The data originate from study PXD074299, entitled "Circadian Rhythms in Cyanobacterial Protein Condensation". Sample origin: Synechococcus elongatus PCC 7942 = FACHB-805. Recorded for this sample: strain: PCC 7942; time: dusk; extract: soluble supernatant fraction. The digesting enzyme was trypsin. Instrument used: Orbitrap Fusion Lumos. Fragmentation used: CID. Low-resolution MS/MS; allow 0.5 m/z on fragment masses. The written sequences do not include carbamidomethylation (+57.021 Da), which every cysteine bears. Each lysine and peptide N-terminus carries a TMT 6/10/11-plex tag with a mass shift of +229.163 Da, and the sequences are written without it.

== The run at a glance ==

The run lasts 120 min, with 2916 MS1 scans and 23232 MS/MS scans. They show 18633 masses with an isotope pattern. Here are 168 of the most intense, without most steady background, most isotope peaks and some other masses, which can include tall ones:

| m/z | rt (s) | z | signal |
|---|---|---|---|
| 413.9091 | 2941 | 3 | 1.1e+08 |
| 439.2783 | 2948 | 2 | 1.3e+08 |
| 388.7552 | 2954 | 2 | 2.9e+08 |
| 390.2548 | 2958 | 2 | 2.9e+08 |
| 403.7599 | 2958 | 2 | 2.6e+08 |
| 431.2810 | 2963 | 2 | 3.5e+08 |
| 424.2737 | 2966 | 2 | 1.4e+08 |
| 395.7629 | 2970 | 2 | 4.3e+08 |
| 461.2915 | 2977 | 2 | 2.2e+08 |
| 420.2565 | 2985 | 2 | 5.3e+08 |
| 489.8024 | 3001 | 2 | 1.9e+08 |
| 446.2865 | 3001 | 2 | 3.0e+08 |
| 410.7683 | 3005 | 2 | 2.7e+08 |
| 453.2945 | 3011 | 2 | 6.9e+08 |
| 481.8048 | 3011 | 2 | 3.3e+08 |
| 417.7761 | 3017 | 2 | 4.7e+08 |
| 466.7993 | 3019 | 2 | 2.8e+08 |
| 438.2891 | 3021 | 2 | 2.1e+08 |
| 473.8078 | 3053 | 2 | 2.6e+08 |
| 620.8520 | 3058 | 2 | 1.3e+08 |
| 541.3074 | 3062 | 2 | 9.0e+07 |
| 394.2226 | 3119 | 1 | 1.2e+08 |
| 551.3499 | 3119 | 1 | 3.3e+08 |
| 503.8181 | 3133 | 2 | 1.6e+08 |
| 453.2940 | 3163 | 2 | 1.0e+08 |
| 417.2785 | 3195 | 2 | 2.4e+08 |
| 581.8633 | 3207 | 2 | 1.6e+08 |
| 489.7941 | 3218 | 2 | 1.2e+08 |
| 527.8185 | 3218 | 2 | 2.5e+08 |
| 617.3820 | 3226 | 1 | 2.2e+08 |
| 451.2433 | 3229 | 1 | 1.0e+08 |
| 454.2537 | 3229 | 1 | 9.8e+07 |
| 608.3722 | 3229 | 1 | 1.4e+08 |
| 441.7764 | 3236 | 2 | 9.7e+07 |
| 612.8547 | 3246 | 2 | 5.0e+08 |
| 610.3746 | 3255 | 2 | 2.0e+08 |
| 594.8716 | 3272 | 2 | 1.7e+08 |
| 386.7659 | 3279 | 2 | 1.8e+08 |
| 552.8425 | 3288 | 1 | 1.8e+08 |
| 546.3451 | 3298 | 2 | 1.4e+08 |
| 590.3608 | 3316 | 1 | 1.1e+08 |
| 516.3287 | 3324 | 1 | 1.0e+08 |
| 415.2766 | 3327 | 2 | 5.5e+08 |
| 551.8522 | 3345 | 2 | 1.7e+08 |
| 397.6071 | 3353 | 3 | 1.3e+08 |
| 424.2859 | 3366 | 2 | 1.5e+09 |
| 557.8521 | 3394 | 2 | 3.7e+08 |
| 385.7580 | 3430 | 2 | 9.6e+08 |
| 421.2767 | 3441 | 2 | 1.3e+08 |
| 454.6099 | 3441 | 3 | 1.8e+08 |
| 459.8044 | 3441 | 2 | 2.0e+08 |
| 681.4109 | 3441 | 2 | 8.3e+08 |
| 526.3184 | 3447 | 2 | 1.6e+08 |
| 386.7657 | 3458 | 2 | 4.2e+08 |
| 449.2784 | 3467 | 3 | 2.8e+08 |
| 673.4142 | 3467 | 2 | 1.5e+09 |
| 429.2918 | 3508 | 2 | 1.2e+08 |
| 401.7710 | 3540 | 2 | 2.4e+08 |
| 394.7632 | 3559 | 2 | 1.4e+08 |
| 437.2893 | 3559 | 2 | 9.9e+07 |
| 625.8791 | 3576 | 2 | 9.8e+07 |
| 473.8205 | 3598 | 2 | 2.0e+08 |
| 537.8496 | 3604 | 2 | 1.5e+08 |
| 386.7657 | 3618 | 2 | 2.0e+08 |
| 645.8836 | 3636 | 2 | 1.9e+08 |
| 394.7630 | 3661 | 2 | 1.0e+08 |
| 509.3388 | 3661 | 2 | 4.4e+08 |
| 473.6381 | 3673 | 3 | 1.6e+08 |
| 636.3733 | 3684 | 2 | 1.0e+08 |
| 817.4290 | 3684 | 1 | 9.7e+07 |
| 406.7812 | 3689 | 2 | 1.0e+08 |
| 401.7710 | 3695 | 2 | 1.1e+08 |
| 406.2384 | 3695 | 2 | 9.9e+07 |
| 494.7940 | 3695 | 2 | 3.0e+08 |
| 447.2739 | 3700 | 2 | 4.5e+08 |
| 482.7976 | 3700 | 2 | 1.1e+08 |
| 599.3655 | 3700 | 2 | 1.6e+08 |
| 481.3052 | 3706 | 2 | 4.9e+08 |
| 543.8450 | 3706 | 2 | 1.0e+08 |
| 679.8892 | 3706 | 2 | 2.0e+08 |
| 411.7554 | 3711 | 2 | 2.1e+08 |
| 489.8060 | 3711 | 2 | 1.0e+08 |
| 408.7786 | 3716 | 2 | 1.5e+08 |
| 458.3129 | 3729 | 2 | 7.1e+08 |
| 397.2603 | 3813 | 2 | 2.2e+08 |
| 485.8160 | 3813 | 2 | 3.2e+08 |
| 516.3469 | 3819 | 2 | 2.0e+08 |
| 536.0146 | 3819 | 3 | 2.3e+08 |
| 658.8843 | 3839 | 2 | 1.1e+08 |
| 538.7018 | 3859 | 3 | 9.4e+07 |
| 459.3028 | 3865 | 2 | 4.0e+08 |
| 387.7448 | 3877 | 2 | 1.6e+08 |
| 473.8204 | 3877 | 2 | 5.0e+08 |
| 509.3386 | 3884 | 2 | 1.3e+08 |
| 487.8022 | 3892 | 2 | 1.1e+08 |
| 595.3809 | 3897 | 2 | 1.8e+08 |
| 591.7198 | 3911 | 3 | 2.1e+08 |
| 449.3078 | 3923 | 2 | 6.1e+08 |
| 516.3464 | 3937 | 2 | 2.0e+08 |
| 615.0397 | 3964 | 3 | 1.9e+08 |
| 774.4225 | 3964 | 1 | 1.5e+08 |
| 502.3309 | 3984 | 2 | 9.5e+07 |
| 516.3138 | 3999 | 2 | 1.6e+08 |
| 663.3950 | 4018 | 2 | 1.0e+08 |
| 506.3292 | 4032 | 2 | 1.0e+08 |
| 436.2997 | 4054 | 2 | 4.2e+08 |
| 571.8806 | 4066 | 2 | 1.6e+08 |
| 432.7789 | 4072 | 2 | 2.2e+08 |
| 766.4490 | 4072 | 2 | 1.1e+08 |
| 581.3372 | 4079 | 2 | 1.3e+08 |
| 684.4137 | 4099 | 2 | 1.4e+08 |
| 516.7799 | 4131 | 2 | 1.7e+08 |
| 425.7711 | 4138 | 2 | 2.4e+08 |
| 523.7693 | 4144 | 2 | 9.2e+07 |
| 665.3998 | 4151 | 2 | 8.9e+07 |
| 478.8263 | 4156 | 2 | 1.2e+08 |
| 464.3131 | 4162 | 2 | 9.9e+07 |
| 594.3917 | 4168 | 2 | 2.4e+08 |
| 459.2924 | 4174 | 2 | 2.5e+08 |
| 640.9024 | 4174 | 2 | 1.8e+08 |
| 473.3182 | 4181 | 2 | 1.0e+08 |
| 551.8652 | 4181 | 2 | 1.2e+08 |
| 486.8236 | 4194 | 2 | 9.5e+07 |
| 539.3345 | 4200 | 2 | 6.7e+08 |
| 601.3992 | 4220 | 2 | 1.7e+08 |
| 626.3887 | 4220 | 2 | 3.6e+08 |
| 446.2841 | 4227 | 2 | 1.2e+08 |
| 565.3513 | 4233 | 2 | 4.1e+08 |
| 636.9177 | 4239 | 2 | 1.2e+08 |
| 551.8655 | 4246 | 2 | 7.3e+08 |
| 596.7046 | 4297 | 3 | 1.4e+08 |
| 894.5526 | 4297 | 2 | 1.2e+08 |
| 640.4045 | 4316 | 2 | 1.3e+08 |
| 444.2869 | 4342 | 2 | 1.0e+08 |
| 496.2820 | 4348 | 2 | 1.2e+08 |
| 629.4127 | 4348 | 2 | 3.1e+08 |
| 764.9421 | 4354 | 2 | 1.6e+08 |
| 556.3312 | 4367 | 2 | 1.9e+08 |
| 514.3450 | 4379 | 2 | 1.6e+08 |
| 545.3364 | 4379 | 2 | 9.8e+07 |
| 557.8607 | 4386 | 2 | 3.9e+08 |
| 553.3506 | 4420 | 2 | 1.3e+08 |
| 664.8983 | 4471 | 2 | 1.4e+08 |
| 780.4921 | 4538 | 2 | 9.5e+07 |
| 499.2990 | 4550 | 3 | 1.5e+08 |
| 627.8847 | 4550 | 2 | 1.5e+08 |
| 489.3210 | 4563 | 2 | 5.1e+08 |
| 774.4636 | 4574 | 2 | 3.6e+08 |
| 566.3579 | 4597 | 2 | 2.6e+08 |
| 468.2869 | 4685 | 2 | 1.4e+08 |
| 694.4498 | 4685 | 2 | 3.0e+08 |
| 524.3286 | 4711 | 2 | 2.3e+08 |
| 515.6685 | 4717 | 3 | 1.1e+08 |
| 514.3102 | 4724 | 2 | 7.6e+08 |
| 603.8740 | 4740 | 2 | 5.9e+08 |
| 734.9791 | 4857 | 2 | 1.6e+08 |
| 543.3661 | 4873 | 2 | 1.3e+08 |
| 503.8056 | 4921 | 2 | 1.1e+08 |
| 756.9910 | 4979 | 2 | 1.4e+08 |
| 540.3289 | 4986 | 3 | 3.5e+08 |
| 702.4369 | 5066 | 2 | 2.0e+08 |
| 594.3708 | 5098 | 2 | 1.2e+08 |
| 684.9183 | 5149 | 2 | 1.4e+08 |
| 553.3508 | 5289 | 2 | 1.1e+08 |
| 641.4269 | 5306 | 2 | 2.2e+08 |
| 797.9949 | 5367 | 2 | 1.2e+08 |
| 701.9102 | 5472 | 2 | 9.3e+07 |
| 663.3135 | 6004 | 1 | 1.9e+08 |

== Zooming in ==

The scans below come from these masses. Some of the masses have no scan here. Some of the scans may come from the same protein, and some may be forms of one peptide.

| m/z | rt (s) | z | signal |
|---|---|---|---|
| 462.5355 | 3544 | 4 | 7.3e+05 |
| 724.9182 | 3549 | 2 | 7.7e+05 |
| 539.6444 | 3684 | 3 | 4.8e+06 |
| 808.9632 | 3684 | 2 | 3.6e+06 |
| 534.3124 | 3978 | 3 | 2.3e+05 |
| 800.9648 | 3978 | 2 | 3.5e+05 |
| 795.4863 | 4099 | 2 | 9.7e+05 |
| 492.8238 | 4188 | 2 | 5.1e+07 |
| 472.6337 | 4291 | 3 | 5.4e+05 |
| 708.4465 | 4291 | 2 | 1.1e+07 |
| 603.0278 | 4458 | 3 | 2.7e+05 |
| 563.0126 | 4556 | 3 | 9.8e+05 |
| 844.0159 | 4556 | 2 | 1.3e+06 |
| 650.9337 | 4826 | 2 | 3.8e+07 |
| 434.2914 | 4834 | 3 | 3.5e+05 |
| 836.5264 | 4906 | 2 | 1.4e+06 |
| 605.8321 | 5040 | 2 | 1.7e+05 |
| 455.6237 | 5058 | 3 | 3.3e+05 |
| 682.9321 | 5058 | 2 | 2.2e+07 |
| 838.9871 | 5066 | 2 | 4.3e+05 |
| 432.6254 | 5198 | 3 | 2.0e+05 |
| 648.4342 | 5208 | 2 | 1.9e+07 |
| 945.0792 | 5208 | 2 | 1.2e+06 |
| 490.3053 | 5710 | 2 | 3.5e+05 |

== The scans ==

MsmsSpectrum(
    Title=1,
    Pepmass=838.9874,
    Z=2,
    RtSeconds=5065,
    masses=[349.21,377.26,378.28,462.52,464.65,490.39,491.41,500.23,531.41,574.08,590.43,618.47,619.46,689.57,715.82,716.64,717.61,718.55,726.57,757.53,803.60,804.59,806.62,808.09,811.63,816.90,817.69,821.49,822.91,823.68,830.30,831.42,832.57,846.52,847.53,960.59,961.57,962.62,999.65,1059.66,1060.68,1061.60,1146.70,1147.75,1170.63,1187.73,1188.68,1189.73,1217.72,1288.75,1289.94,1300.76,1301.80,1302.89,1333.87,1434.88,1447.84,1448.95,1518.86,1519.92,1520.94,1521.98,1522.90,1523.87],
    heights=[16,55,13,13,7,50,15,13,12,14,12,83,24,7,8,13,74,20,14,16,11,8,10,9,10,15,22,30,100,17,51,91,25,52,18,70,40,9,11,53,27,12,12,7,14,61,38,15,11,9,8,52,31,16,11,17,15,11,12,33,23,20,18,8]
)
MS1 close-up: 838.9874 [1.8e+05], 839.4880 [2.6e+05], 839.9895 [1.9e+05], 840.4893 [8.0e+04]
Candidate sequences:
- FIQVNPAFAATLR | almost certain, 99%
Protein: histidine kinase (Synpcc7942_1357, Q31NI2)
Annotation: y5 = 531.41, y8 = 846.52, y9 = 960.59, y10 = 1059.66, y11 = 1187.73, y12 = 1300.76, b1 = 377.26, b2 = 490.39, b3 = 618.47, b4 = 717.61, b5 = 831.42, b7 = 999.65, b8 = 1146.70, b9 = 1217.72, b10 = 1288.75, a1 = 349.21, a2 = 462.52, a3 = 590.43, a4 = 689.57, a5 = 803.60, precursor-H2O^2 = 830.30, b1+i = 378.28, b2+i = 491.41, b3+i = 619.46, b4+i = 718.55, b5+i = 832.57, y8+i = 847.53, y9+i = 961.57, y10+i = 1060.68, b8+i = 1147.75, y11+i = 1188.68, b10+i = 1289.94, y12+i = 1301.80

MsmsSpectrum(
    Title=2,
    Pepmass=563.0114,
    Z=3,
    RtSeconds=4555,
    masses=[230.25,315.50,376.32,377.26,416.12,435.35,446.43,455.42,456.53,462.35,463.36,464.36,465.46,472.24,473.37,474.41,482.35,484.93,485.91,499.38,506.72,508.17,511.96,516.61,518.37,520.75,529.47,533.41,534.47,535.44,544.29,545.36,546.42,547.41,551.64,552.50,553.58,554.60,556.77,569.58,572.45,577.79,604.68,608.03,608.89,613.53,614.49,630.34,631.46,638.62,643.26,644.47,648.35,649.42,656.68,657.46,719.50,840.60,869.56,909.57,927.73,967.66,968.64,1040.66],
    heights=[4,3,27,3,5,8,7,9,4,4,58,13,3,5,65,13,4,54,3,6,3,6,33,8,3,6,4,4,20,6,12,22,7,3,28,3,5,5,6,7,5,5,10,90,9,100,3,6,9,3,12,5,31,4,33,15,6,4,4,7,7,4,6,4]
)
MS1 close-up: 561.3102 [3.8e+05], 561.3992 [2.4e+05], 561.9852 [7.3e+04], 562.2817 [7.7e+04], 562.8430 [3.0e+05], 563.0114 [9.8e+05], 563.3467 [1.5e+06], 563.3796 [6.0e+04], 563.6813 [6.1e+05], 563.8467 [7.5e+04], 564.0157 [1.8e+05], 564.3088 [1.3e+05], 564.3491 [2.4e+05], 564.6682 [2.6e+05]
Candidate sequences:
- ISEPAAAVFVPK | almost certain, 99%
Protein: DUF3352 domain-containing protein (Synpcc7942_0614, Q31QM3)
Annotation: y1 = 376.32, y2 = 473.37, y3 = 572.45, y4 = 719.50, y8^2 = 516.61, b7 = 869.56, b7^2 = 435.35, b8 = 968.64, b8^2 = 484.93, b10^2 = 608.03, b11^2 = 656.68, y2-H2O = 455.42, y1+i = 377.26, y2+i = 474.41

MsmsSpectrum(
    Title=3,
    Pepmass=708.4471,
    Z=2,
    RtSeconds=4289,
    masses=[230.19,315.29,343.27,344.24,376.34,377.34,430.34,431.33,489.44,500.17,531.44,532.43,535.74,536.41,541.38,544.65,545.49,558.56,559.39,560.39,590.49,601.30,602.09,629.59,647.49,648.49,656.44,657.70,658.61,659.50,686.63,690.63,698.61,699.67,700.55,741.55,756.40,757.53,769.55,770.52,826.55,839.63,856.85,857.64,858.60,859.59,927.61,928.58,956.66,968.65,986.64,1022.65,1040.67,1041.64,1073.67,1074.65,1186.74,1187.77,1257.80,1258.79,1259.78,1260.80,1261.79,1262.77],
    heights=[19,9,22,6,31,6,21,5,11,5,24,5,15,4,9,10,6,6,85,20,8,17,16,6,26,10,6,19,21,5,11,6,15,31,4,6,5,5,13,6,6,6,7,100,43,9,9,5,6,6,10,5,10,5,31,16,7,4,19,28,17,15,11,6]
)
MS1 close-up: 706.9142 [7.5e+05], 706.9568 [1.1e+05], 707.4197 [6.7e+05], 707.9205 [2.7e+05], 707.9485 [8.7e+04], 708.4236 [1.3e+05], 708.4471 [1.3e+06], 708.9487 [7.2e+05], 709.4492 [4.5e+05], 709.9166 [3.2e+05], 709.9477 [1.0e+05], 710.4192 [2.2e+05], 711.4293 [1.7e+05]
Candidate sequences:
- LSEPLGTIK | almost certain, 99%
Protein: Sigma-24 (FecI-like) (Synpcc7942_2004, Q31LN5)
Annotation: y1 = 376.34, y2 = 489.44, y3 = 590.49, y4 = 647.49, y6 = 857.64, y7 = 986.64, y8 = 1073.67, b1 = 343.27, b2 = 430.34, b3 = 559.39, b4 = 656.44, b5 = 769.55, b6 = 826.55, b7 = 927.61, b8 = 1040.67, y4-H2O = 629.59, y6-H2O = 839.63, y7-H2O = 968.65, b3-H2O = 541.38, b8-H2O = 1022.65, a1 = 315.29, a3 = 531.44, a5 = 741.55, precursor-H2O^2 = 699.67, y1+i = 377.34, b2+i = 431.33, b3+i = 560.39, y4+i = 648.49, b5+i = 770.52, y6+i = 858.60, b7+i = 928.58, b8+i = 1041.64, y8+i = 1074.65

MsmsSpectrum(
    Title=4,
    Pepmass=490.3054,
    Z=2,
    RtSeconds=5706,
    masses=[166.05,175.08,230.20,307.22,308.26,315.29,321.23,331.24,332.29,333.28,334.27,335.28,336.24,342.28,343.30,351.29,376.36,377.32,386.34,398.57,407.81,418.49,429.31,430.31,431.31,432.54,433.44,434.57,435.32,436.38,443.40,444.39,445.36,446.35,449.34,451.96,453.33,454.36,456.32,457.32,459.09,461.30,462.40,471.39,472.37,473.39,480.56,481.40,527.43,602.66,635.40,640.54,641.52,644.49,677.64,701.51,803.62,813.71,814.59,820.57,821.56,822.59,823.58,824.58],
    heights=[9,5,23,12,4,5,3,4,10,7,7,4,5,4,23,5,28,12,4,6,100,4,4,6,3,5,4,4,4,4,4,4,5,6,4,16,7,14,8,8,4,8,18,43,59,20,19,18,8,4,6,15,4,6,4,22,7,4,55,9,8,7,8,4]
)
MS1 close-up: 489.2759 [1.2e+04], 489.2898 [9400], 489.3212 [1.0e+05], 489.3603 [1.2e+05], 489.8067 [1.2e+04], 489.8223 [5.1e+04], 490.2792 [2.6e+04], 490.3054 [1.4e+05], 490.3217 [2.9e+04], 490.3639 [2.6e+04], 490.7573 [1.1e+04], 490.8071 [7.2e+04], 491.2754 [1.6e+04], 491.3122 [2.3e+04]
Candidate sequences:
- SLTLGLF | more likely than not, 75%
- other | less likely, 25%
Protein: Cytochrome b6-f complex subunit 4 (petD, Q54710), if the peptide is right
Annotation: y1 = 166.05, y3 = 336.24, y4 = 449.34, b2 = 430.31, b4 = 644.49, b5 = 701.51, b6 = 814.59

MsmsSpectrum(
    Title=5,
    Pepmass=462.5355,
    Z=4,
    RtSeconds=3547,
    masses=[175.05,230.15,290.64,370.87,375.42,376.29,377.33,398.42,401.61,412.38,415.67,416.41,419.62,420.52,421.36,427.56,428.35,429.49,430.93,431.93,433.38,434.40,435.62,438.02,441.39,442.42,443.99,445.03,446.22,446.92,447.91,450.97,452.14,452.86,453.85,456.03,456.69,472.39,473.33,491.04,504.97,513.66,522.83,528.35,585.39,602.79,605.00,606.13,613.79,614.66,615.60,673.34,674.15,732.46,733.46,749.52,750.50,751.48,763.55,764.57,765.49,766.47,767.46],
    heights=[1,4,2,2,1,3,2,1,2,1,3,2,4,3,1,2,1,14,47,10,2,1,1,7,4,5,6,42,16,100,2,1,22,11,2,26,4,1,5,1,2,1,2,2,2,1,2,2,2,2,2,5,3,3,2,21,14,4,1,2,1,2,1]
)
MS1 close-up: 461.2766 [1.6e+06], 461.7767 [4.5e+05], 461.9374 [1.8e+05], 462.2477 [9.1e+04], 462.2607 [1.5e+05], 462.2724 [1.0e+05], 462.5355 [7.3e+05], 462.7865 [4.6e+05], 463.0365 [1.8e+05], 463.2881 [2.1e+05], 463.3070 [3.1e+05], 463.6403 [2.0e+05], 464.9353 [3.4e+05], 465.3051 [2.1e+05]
Candidate sequences: unassigned

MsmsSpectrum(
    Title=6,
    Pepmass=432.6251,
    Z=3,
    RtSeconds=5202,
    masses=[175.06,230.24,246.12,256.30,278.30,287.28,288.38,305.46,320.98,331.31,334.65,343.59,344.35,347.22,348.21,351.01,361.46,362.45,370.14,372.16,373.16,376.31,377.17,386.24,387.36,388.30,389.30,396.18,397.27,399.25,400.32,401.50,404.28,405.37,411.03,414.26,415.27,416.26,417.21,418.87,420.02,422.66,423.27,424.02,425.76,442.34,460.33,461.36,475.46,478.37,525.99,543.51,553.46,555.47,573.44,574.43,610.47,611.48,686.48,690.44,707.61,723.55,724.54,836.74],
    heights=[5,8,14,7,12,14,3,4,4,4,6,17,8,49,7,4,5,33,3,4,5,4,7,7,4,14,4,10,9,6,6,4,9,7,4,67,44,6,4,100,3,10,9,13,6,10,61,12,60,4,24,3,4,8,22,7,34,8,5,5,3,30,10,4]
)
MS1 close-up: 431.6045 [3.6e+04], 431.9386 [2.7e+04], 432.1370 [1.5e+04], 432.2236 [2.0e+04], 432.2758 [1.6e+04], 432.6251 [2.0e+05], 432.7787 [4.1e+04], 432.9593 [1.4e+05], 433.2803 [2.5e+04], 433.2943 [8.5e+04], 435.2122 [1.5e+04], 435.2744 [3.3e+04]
Candidate sequences:
- ALPVILLTAR | almost certain, 99%
Protein: Two component transcriptional regulator, LuxR family (Synpcc7942_1860, Q31M29)
Annotation: y1 = 175.06, y2 = 246.12, y3 = 347.22, y4 = 460.33, y5 = 573.44, y5^2 = 287.28, y6 = 686.48, y6^2 = 343.59, b2 = 414.26, b4 = 610.47, b5 = 723.55, b5^2 = 362.45, b6 = 836.74, b6^2 = 418.87, b7^2 = 475.46, b8^2 = 525.99, y5-H2O^2 = 278.30, a2 = 386.24, y4+i = 461.36, y5+i = 574.43, b4+i = 611.48, b5+i = 724.54

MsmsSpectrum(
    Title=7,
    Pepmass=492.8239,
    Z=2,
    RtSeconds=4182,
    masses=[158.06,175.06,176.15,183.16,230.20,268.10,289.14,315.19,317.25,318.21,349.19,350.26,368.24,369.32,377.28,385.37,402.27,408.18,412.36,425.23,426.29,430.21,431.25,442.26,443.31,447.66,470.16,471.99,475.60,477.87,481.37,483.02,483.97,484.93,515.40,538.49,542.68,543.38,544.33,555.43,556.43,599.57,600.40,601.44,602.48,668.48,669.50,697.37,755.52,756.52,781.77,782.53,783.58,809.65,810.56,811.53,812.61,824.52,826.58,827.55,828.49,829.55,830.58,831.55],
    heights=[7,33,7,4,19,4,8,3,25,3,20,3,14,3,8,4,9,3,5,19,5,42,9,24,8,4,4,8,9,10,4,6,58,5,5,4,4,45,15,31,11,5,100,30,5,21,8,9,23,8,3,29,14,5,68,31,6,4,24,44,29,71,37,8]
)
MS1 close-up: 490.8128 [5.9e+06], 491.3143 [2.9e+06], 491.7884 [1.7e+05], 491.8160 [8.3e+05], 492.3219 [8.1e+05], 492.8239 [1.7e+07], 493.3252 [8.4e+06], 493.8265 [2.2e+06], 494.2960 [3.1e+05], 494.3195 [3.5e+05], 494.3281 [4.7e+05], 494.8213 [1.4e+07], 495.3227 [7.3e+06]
Candidate sequences:
- SILGPLR | almost certain, 99%
Protein: Photosystem I reaction center subunit XI (psaL, P95822)
Annotation: y1 = 175.06, y3 = 385.37, y4 = 442.26, y5 = 555.43, y6 = 668.48, b1 = 317.25, b2 = 430.21, b3 = 543.38, b4 = 600.40, b5 = 697.37, b6 = 810.56, y1-NH3 = 158.06, y3-NH3 = 368.24, y4-NH3 = 425.23, b2-H2O = 412.36, a1 = 289.14, a2 = 402.27, a3 = 515.40, a6 = 782.53, precursor-H2O^2 = 483.97, y3-NH3+i = 369.32, y4-NH3+i = 426.29, b2+i = 431.25, y4+i = 443.31, b3+i = 544.33, y5+i = 556.43, b4+i = 601.44, b6+i = 811.53

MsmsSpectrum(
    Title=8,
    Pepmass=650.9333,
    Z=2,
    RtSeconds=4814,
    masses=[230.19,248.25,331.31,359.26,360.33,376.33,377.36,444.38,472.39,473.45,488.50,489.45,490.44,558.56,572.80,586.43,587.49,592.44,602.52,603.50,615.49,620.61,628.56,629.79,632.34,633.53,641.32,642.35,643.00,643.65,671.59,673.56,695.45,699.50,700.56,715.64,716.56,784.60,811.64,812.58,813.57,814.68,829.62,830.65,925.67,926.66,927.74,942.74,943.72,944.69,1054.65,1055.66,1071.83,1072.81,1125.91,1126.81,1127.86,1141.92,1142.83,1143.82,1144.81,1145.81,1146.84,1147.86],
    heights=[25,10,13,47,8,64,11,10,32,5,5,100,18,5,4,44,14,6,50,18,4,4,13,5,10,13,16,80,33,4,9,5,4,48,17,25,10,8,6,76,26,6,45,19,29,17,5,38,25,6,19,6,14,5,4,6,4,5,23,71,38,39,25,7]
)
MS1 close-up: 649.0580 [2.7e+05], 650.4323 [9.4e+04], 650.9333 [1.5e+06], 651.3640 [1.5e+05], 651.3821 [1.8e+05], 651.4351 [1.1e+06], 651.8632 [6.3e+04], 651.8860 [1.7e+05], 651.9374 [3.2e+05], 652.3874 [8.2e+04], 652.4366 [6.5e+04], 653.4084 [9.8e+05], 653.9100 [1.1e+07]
Candidate sequences:
- ELNLILK | almost certain, 99%
Protein: Translation initiation factor IF-2 (infB, Q31LL9)
Annotation: y1 = 376.33, y2 = 489.45, y3 = 602.52, y4 = 715.64, y5 = 829.62, y6 = 942.74, b1 = 359.26, b2 = 472.39, b3 = 586.43, b4 = 699.50, b5 = 812.58, b6 = 925.67, y5-H2O = 811.64, a1 = 331.31, a2 = 444.38, a3 = 558.56, a5 = 784.60, precursor-H2O^2 = 642.35, b1+i = 360.33, y1+i = 377.36, b2+i = 473.45, y2+i = 490.44, b3+i = 587.49, y3+i = 603.50, b4+i = 700.56, y4+i = 716.56, b5+i = 813.57, y5+i = 830.65, b6+i = 926.66, y6+i = 943.72

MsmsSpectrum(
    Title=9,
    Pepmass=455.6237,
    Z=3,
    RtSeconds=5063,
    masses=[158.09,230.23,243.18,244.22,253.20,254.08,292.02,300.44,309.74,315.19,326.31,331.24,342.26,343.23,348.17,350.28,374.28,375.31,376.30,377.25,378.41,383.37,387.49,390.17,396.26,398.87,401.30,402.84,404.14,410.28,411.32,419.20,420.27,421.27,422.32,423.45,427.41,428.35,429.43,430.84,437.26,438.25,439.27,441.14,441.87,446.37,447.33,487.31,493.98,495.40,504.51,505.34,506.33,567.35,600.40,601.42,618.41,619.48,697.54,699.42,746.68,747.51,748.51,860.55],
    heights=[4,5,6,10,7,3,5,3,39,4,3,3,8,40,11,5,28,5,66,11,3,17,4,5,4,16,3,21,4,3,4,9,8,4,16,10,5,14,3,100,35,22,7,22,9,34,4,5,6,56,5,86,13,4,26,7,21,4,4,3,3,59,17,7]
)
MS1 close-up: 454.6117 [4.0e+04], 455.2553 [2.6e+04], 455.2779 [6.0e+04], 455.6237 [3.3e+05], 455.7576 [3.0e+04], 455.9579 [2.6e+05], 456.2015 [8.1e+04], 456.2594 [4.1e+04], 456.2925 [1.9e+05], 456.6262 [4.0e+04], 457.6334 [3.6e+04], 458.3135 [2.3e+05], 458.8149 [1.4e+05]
Candidate sequences:
- LGSIFLEK | almost certain, 99%
Protein: TPR repeat (Synpcc7942_1274, Q31NR5)
Annotation: y1 = 376.30, y2 = 505.34, y2^2 = 253.20, y3 = 618.41, y3^2 = 309.74, y4^2 = 383.37, b1 = 343.23, b4 = 600.40, b5 = 747.51, b6 = 860.55, b6^2 = 430.84, b7^2 = 495.40, a1 = 315.19, b3^2 or y2-H2O^2 = 244.22, b5^2 or y4-H2O^2 = 374.28, y1+i = 377.25, y2+i = 506.33, y3+i = 619.48, b5+i = 748.51

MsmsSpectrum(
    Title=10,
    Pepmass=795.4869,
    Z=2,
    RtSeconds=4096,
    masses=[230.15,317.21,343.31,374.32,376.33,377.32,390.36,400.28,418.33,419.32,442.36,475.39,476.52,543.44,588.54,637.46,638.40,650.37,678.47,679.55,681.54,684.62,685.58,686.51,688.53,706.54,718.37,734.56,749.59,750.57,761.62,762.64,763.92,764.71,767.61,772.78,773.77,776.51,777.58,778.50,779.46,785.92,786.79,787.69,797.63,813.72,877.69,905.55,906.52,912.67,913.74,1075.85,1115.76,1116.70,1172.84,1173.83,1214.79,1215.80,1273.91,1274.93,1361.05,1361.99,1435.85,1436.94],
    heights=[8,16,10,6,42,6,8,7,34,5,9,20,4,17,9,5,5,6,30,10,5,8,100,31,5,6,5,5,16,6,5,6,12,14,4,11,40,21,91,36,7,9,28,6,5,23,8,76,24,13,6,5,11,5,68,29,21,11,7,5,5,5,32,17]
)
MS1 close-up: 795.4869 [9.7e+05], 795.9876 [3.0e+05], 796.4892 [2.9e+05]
Candidate sequences:
- STPYVQPLVK | almost certain, 99%
Protein: Photosystem I reaction center subunit XI (psaL, P95822)
Annotation: y1 = 376.33, y2 = 475.39, y3 = 588.54, y4 = 685.58, y5 = 813.72, y6 = 912.67, y7 = 1075.85, y8 = 1172.84, y9 = 1273.91, y9^2 = 637.46, b1 = 317.21, b2 = 418.33, b4 = 678.47, b5 = 777.58, b6 = 905.55, b8 = 1115.76, b9 = 1214.79, b2-H2O = 400.28, a2 = 390.36, a4 = 650.37, precursor-H2O^2 = 786.79, y1+i = 377.32, b2+i = 419.32, y2+i = 476.52, b4+i = 679.55, y4+i = 686.51, b5+i = 778.50, b6+i = 906.52, y6+i = 913.74, b8+i = 1116.70, y8+i = 1173.83, b9+i = 1215.80, y9+i = 1274.93

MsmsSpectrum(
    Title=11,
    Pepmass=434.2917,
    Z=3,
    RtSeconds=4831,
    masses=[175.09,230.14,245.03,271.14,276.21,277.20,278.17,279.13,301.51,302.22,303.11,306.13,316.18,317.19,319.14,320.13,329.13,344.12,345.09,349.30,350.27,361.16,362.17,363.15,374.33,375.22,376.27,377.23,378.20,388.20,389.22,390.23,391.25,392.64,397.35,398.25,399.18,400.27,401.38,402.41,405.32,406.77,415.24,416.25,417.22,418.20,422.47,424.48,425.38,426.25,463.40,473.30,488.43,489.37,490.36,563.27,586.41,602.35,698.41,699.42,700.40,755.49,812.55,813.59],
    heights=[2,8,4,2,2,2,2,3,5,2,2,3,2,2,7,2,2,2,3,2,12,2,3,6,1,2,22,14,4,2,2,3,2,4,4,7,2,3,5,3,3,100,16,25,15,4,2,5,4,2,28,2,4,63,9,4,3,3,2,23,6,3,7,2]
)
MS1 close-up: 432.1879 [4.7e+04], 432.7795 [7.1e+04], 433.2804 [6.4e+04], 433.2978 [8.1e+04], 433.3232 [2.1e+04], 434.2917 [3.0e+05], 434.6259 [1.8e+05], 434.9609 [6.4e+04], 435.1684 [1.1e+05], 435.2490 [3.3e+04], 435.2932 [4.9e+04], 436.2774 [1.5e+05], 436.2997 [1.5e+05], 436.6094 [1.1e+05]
Candidate sequences:
- PTGTLLLK | about even, 55%
- ELNLILK | less likely, 5%
- other | about even, 40%
The evidence is split between these peptides.
Annotation for the leading candidate: y1 = 376.27, y2 = 489.37, y3 = 602.35, b4 = 586.41, b5 = 699.42, b5^2 = 350.27, b6 = 812.55, b6^2 = 406.77, b7^2 = 463.40, y2+i = 490.36, b5+i = 700.40, b6+i = 813.59

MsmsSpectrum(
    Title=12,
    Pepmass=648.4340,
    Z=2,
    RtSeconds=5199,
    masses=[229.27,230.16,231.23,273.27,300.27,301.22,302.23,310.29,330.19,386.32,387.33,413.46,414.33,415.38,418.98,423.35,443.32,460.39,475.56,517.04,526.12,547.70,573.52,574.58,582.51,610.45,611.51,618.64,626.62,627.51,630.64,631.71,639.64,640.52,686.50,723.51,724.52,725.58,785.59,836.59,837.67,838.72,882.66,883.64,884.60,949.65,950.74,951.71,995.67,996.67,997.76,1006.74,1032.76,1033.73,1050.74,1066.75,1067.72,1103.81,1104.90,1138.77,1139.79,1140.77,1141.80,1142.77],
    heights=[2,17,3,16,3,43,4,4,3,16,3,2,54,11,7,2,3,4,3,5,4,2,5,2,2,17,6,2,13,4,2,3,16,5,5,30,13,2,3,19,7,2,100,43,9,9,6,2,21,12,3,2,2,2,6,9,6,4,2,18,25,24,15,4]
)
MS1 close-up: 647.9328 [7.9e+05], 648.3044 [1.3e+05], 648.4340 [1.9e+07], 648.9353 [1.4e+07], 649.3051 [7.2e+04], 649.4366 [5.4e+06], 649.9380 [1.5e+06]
Same neutral mass as scan 6, at another charge and at about the same time. Recurring here: scan 6's b2, b4, b5, b6, y4, y5 and y6.
Candidate sequences:
- ALPVILLTAR | almost certain, 99%
Protein: Two component transcriptional regulator, LuxR family (Synpcc7942_1860, Q31M29)
Annotation: y4 = 460.39, y5 = 573.52, y6 = 686.50, y7 = 785.59, y8 = 882.66, y9 = 995.67, b1 = 301.22, b2 = 414.33, b4 = 610.45, b5 = 723.51, b6 = 836.59, b7 = 949.65, b8 = 1050.74, y2-NH3 = 229.27, y3-NH3 = 330.19, y4-NH3 = 443.32, b8-H2O = 1032.76, b9-H2O = 1103.81, a1 = 273.27, a2 = 386.32, a4 = 582.51, precursor-H2O^2 = 639.64, b2+i = 415.38, y5+i = 574.58, b4+i = 611.51, b5+i = 724.52, b6+i = 837.67, y8+i = 883.64, b7+i = 950.74, y9+i = 996.67, b9-H2O+i = 1104.90

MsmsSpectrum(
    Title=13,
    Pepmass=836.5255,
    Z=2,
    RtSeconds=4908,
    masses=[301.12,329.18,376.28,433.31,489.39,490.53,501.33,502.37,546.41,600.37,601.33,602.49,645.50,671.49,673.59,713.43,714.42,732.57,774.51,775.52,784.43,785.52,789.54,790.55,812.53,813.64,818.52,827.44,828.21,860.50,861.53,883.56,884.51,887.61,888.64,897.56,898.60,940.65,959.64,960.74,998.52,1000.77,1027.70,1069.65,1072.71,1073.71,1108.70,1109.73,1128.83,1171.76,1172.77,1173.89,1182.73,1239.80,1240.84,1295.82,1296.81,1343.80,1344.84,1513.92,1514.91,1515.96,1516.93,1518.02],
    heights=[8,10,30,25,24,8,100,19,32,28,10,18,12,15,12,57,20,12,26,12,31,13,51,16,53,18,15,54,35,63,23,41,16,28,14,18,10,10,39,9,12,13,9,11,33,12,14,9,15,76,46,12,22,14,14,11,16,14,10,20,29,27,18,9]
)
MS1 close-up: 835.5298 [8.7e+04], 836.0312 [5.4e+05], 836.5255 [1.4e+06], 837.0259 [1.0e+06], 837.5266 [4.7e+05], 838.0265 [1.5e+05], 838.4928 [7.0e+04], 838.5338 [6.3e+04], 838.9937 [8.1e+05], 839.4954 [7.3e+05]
Candidate sequences:
- VGDVLVAGSVLGK | almost certain, 99%
Protein: Translation initiation factor IF-2 (infB, Q31LL9)
Annotation: y1 = 376.28, y2 = 433.31, y3 = 546.41, y4 = 645.50, y5 = 732.57, y6 = 789.54, y7 = 860.50, y8 = 959.64, y9 = 1072.71, y10 = 1171.76, y12 = 1343.80, b1 = 329.18, b3 = 501.33, b4 = 600.37, b5 = 713.43, b6 = 812.53, b7 = 883.56, b8 = 940.65, b9 = 1027.70, b11 = 1239.80, b12 = 1296.81, b10-H2O = 1108.70, a1 = 301.12, precursor-H2O^2 = 827.44, b3+i = 502.37, b4+i = 601.33, b5+i = 714.42, y6+i = 790.55, b6+i = 813.64, y7+i = 861.53, b7+i = 884.51, y8+i = 960.74, y9+i = 1073.71, b10-H2O+i = 1109.73, y10+i = 1172.77, b11+i = 1240.84, y12+i = 1344.84

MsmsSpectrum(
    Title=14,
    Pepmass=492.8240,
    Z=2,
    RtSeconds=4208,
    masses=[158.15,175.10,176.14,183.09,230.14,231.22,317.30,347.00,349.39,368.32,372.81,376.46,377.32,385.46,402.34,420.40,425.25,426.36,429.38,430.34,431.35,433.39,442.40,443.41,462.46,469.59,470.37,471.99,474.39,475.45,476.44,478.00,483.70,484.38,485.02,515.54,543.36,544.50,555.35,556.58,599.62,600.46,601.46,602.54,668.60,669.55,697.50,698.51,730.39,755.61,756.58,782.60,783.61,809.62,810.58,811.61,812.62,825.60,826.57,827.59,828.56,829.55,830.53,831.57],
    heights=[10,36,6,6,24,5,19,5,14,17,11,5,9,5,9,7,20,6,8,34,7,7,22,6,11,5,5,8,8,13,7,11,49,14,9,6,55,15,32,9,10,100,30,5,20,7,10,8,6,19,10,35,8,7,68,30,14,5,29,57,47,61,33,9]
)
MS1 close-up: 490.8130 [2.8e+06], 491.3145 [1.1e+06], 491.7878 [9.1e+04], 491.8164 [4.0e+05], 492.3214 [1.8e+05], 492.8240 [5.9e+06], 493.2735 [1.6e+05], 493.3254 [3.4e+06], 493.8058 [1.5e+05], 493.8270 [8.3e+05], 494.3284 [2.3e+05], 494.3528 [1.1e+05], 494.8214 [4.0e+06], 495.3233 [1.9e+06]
The same precursor as scan 7 and at about the same time. The peaks in common include that scan's b4, b5, b6, y1, y3, y4, y5 and y6.
Candidate sequences:
- SILGPLR | almost certain, 99%
Protein: Photosystem I reaction center subunit XI (psaL, P95822)
Annotation: y1 = 175.10, y3 = 385.46, y4 = 442.40, y5 = 555.35, y6 = 668.60, b1 = 317.30, b2 = 430.34, b3 = 543.36, b4 = 600.46, b5 = 697.50, b6 = 810.58, y1-NH3 = 158.15, y3-NH3 = 368.32, y4-NH3 = 425.25, a2 = 402.34, a3 = 515.54, precursor-H2O^2 = 483.70, y4-NH3+i = 426.36, b2+i = 431.35, y4+i = 443.41, b3+i = 544.50, b4+i = 601.46, b6+i = 811.61

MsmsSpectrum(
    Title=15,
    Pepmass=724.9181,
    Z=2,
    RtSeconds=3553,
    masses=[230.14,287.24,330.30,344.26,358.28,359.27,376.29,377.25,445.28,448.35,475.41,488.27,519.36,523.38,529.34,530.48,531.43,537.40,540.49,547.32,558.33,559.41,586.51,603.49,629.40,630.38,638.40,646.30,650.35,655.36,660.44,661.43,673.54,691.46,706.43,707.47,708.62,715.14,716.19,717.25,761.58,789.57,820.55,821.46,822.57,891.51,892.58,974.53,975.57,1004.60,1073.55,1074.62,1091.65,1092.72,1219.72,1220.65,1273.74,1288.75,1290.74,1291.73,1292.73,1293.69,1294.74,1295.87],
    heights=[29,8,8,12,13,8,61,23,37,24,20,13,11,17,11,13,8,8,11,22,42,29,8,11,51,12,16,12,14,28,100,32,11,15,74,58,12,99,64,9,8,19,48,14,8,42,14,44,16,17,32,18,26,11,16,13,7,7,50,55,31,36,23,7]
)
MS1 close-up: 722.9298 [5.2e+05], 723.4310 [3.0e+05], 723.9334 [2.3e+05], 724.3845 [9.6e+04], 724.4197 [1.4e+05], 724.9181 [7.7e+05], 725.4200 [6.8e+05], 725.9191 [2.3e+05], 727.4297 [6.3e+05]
Candidate sequences:
- GASLACGQVK | almost certain, 99%
Protein: Rieske domain-containing protein (Synpcc7942_2036, Q31LK3)
Annotation: y1 = 376.29, y2 = 475.41, y3 = 603.49, y4 = 660.44, y5 = 820.55, y6 = 891.51, y7 = 1004.60, y8 = 1091.65, b1 = 287.24, b2 = 358.28, b3 = 445.28, b4 = 558.33, b5 = 629.40, b6 = 789.57, b8 = 974.53, b9 = 1073.55, y8-H2O^2 = 537.40, b4-H2O = 540.49, a2 = 330.30, a6 = 761.58, y1+i = 377.25, b5+i = 630.38, y4+i = 661.43, y5+i = 821.46, y6+i = 892.58, b8+i = 975.57, y8+i = 1092.72

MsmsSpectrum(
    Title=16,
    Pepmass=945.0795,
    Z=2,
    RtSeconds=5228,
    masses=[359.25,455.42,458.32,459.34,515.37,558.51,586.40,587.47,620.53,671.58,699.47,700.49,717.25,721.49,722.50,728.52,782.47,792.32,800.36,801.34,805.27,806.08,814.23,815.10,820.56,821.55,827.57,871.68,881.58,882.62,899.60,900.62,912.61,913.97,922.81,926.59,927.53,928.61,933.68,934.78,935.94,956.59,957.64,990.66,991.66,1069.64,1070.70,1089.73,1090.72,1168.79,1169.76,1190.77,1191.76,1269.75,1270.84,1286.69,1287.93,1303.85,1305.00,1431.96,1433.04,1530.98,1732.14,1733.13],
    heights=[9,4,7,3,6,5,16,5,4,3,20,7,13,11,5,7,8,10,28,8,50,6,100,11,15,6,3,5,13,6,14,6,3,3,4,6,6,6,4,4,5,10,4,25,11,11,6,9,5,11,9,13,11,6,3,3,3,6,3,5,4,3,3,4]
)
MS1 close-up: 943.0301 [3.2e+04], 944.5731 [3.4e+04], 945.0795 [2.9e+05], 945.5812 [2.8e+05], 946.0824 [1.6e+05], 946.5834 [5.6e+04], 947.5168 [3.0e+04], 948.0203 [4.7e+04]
Candidate sequences:
- EVGALTVGIVTKPF | almost certain, 99%
Protein: Cell division protein FtsZ (ftsZ, O85785)
Annotation: y3 = 620.53, y4 = 721.49, y5 = 820.56, y6 = 933.68, y7 = 990.66, y8 = 1089.73, y9 = 1190.77, y10 = 1303.85, y12 = 1431.96, y13 = 1530.98, b1 = 359.25, b2 = 458.32, b3 = 515.37, b4 = 586.40, b5 = 699.47, b6 = 800.36, b7 = 899.60, b8 = 956.59, b9 = 1069.64, b10 = 1168.79, b11 = 1269.75, b12^2 = 814.23, b6-H2O = 782.47, b7-H2O = 881.58, b12-H2O^2 = 805.27, a4 = 558.51, a5 = 671.58, a7 = 871.68, a8 = 928.61, b4+i = 587.47, b5+i = 700.49, y4+i = 722.50, b6+i = 801.34, y5+i = 821.55, b7-H2O+i = 882.62, b7+i = 900.62, b8+i = 957.64, y7+i = 991.66, b9+i = 1070.70, y8+i = 1090.72, b10+i = 1169.76, y9+i = 1191.76, b11+i = 1270.84, y10+i = 1305.00, y12+i = 1433.04

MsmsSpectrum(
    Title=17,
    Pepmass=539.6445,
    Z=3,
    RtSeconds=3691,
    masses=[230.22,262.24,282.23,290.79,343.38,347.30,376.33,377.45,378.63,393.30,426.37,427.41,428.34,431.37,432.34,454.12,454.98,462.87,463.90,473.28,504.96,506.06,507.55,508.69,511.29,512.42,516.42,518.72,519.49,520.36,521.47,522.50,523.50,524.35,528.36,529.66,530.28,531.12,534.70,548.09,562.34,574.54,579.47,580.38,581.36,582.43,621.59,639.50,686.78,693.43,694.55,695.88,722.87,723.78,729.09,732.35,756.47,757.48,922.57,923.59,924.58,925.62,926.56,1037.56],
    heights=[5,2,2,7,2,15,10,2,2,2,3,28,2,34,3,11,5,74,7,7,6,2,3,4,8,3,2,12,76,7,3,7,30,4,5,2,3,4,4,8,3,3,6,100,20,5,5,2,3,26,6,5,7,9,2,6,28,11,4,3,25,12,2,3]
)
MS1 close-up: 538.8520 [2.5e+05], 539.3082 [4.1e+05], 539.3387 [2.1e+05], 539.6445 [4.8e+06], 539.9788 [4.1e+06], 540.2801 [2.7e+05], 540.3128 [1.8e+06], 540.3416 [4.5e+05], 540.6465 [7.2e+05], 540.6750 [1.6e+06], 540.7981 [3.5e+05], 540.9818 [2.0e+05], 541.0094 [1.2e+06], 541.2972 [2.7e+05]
Candidate sequences:
- GLGAGGNPAIGM[Oxidation]K | almost certain, 99%
Protein: Cell division protein FtsZ (ftsZ, O85785)
Annotation: y1 = 376.33, y2 = 523.50, y2^2 = 262.24, y3 = 580.38, y4 = 693.43, y4^2 = 347.30, y6^2 = 431.37, b4 = 528.36, b7 = 756.47, b8^2 = 427.41, b9 = 924.58, b9^2 = 462.87, b10 = 1037.56, b10^2 = 519.49, b11^2 = 548.09, y3-H2O = 562.34, y1+i = 377.45, y2+i = 524.35, y3+i = 581.36, y4+i = 694.55, b7+i = 757.48, b9+i = 925.62

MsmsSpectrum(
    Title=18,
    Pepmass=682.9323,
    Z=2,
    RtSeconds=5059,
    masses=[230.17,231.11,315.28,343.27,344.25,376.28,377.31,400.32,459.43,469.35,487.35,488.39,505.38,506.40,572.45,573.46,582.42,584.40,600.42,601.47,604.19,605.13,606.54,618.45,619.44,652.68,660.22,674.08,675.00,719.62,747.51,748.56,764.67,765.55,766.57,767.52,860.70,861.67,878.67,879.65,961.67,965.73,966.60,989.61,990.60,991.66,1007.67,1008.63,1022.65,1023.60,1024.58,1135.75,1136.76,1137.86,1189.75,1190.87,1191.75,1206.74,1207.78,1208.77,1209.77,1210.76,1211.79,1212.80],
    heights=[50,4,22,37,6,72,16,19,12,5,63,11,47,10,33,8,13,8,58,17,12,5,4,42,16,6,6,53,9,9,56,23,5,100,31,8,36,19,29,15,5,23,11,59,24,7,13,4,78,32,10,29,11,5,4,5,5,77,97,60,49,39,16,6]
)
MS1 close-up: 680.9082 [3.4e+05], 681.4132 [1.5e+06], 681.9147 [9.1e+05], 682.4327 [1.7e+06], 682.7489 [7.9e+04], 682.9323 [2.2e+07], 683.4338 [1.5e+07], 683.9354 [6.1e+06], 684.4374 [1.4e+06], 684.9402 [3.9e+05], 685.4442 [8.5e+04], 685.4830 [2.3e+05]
Same neutral mass as scan 9, at another charge and at about the same time. Recurring here: scan 9's b1, b4, b5, b6, y1, y2 and y3.
Candidate sequences:
- LGSIFLEK | almost certain, 99%
Protein: TPR repeat (Synpcc7942_1274, Q31NR5)
Annotation: y1 = 376.28, y2 = 505.38, y3 = 618.45, y4 = 765.55, y5 = 878.67, y6 = 965.73, y7 = 1022.65, b1 = 343.27, b2 = 400.32, b3 = 487.35, b4 = 600.42, b5 = 747.51, b6 = 860.70, b7 = 989.61, b3-H2O = 469.35, b4-H2O = 582.42, a1 = 315.28, a3 = 459.43, a7 = 961.67, precursor-H2O^2 = 674.08, y1+i = 377.31, b3+i = 488.39, y2+i = 506.40, b4+i = 601.47, y3+i = 619.44, b5+i = 748.56, y4+i = 766.57, b6+i = 861.67, y5+i = 879.65, y6+i = 966.60, b7+i = 990.60, y7+i = 1023.60

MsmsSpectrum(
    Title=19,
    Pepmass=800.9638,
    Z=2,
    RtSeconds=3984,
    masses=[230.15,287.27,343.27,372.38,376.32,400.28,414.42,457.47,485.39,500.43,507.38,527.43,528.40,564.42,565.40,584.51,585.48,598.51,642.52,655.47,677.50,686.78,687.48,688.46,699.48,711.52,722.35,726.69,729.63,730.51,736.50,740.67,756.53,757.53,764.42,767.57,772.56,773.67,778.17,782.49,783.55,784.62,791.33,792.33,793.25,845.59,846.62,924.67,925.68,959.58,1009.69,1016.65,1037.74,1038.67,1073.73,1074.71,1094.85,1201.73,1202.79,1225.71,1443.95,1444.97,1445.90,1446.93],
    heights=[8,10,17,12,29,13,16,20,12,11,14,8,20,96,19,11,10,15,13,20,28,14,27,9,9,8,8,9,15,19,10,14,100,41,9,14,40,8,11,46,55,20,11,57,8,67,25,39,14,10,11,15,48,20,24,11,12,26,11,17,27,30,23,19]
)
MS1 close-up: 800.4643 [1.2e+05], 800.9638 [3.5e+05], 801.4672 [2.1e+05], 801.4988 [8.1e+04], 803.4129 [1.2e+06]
Relative to scan 17, the neutral mass is about 16.00 Da lighter. Recurring here: scan 17's b4, b7, b9, b10 and y1. Moved by the same mass: that scan's y2 to 507.38, y3 to 564.42, y4 to 677.50.
Candidate sequences:
- GLGAGGNPAIGMK | almost certain, 99%
Protein: Cell division protein FtsZ (ftsZ, O85785)
Annotation: y1 = 376.32, y2 = 507.38, y3 = 564.42, y4 = 677.50, y6 = 845.59, y7 = 959.58, y8 = 1016.65, y9 = 1073.73, y11 = 1201.73, b1 = 287.27, b2 = 400.28, b3 = 457.47, b4 = 528.40, b5 = 585.48, b6 = 642.52, b7 = 756.53, b9 = 924.67, b10 = 1037.74, b12 = 1225.71, y5-H2O = 730.51, a2 = 372.38, a4 = 500.43, a10 = 1009.69, precursor-H2O^2 = 792.33, y3+i = 565.40, b7+i = 757.53, y6+i = 846.62, b9+i = 925.68, b10+i = 1038.67, y9+i = 1074.71, y11+i = 1202.79

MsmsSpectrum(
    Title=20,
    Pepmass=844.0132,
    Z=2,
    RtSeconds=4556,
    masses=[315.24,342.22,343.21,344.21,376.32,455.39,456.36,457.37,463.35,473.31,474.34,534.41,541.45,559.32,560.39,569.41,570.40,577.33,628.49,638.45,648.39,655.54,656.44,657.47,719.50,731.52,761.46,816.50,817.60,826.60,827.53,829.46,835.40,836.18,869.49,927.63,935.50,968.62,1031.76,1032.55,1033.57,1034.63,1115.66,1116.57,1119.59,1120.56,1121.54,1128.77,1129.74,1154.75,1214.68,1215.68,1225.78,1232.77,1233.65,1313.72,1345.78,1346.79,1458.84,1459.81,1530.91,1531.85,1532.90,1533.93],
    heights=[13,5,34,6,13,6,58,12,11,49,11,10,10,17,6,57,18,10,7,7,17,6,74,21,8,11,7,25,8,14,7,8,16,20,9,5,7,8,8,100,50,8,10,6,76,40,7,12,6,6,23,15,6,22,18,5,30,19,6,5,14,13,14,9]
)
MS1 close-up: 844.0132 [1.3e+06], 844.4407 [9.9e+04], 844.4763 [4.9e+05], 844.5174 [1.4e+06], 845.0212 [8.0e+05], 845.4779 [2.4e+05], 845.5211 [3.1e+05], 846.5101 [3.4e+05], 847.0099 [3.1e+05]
Same neutral mass as scan 2, in a different charge state and at about the same time. Recurring here: scan 2's b7, b8, y1, y2 and y4.
Candidate sequences:
- ISEPAAAVFVPK | almost certain, 99%
Protein: DUF3352 domain-containing protein (Synpcc7942_0614, Q31QM3)
Annotation: y1 = 376.32, y2 = 473.31, y4 = 719.50, y8 = 1031.76, y9 = 1128.77, b1 = 343.21, b3 = 559.32, b4 = 656.44, b7 = 869.49, b8 = 968.62, b9 = 1115.66, b10 = 1214.68, y2-H2O = 455.39, b4-H2O = 638.45, a1 = 315.24, a4 = 628.49, y2+i = 474.34, b3+i = 560.39, b4+i = 657.47, b9+i = 1116.57, y9+i = 1129.74, b10+i = 1215.68

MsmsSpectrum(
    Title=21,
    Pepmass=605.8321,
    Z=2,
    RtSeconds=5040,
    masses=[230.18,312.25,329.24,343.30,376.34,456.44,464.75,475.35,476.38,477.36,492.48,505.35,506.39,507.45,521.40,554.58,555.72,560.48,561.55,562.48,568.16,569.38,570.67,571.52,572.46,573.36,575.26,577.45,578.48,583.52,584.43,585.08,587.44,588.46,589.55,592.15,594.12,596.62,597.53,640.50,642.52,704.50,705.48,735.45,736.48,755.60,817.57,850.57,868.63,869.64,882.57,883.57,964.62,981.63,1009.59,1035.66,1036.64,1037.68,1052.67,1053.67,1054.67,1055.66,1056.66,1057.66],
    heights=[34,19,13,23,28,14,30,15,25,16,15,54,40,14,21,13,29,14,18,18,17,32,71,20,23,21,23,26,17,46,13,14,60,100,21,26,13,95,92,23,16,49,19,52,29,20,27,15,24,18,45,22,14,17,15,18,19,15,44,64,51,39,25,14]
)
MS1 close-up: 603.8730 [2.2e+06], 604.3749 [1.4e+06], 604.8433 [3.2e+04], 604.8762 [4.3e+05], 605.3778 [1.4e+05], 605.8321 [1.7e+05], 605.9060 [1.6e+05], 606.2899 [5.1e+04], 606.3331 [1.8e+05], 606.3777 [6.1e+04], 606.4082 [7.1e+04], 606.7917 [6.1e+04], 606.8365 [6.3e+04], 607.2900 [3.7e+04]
Candidate sequences:
- MNLFFPGR | almost certain, 99%
Protein: Uncharacterized protein (sek0026, Q8GAA4)
Annotation: y3 = 329.24, y4 = 476.38, y6 = 736.48, y7 = 850.57, b2 = 475.35, b3 = 588.46, b4 = 735.45, b5 = 882.57, b7 = 1036.64, a3 = 560.48, y3-NH3 or y5^2 = 312.25, precursor-H2O^2 = 596.62, b3+i = 589.55, b5+i = 883.57, b7+i = 1037.68

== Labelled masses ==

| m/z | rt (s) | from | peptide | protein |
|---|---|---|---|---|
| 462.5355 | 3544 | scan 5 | not assigned | - |
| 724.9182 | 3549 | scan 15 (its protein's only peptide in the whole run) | GASLACGQVK | Rieske domain-containing protein (Q31LK3) (rests on one peptide) |
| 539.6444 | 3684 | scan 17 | GLGAGGNPAIGM[Oxidation]K | ftsZ |
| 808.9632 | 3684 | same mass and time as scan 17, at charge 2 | GLGAGGNPAIGM[Oxidation]K | ftsZ |
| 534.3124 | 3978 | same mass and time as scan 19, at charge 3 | GLGAGGNPAIGMK | ftsZ |
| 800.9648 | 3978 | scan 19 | GLGAGGNPAIGMK | ftsZ |
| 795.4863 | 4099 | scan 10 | STPYVQPLVK | psaL |
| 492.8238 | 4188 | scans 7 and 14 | SILGPLR | psaL |
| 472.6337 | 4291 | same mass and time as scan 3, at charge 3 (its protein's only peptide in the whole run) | LSEPLGTIK | Sigma-24 (FecI-like) (Q31LN5) (rests on one peptide) |
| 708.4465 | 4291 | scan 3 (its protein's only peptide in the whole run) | LSEPLGTIK | Sigma-24 (FecI-like) (Q31LN5) (rests on one peptide) |
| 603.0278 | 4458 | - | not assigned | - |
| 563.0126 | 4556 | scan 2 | ISEPAAAVFVPK | DUF3352 domain-containing protein (Q31QM3) |
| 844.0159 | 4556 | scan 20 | ISEPAAAVFVPK | DUF3352 domain-containing protein (Q31QM3) |
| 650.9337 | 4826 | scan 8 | ELNLILK | infB |
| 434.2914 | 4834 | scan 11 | PTGTLLLK (uncertain) | - |
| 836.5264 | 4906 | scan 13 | VGDVLVAGSVLGK | infB |
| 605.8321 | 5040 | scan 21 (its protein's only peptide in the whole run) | MNLFFPGR | Uncharacterized protein (Q8GAA4) (rests on one peptide) |
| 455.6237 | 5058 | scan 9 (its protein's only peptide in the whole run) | LGSIFLEK | TPR repeat (Q31NR5) (rests on one peptide) |
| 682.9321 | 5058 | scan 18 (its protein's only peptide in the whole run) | LGSIFLEK | TPR repeat (Q31NR5) (rests on one peptide) |
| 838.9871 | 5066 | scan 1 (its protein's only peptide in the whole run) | FIQVNPAFAATLR | histidine kinase (Q31NI2) (rests on one peptide) |
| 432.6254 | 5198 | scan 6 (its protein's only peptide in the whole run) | ALPVILLTAR | Two component transcriptional regulator, LuxR family (Q31M29) (rests on one peptide) |
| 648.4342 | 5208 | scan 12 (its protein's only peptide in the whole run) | ALPVILLTAR | Two component transcriptional regulator, LuxR family (Q31M29) (rests on one peptide) |
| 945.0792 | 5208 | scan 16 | EVGALTVGIVTKPF | ftsZ |
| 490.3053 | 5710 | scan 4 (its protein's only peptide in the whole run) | SLTLGLF (uncertain) | petD, if the peptide is right (rests on one peptide) |

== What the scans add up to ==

- Scans 7, 10 and 14: 2 peptides of Photosystem I reaction center subunit XI (psaL, P95822). These scans cover residues 63-69 and 148-157 of its 166 residues.
- Scans 8 and 13: 2 peptides of Translation initiation factor IF-2 (infB, Q31LL9). These scans cover residues 730-742 and 828-834 of its 1030 residues.
- Scans 16, 17 and 19: 2 peptides of Cell division protein FtsZ (ftsZ, O85785). These scans cover residues 94-106 and 149-162 of its 393 residues.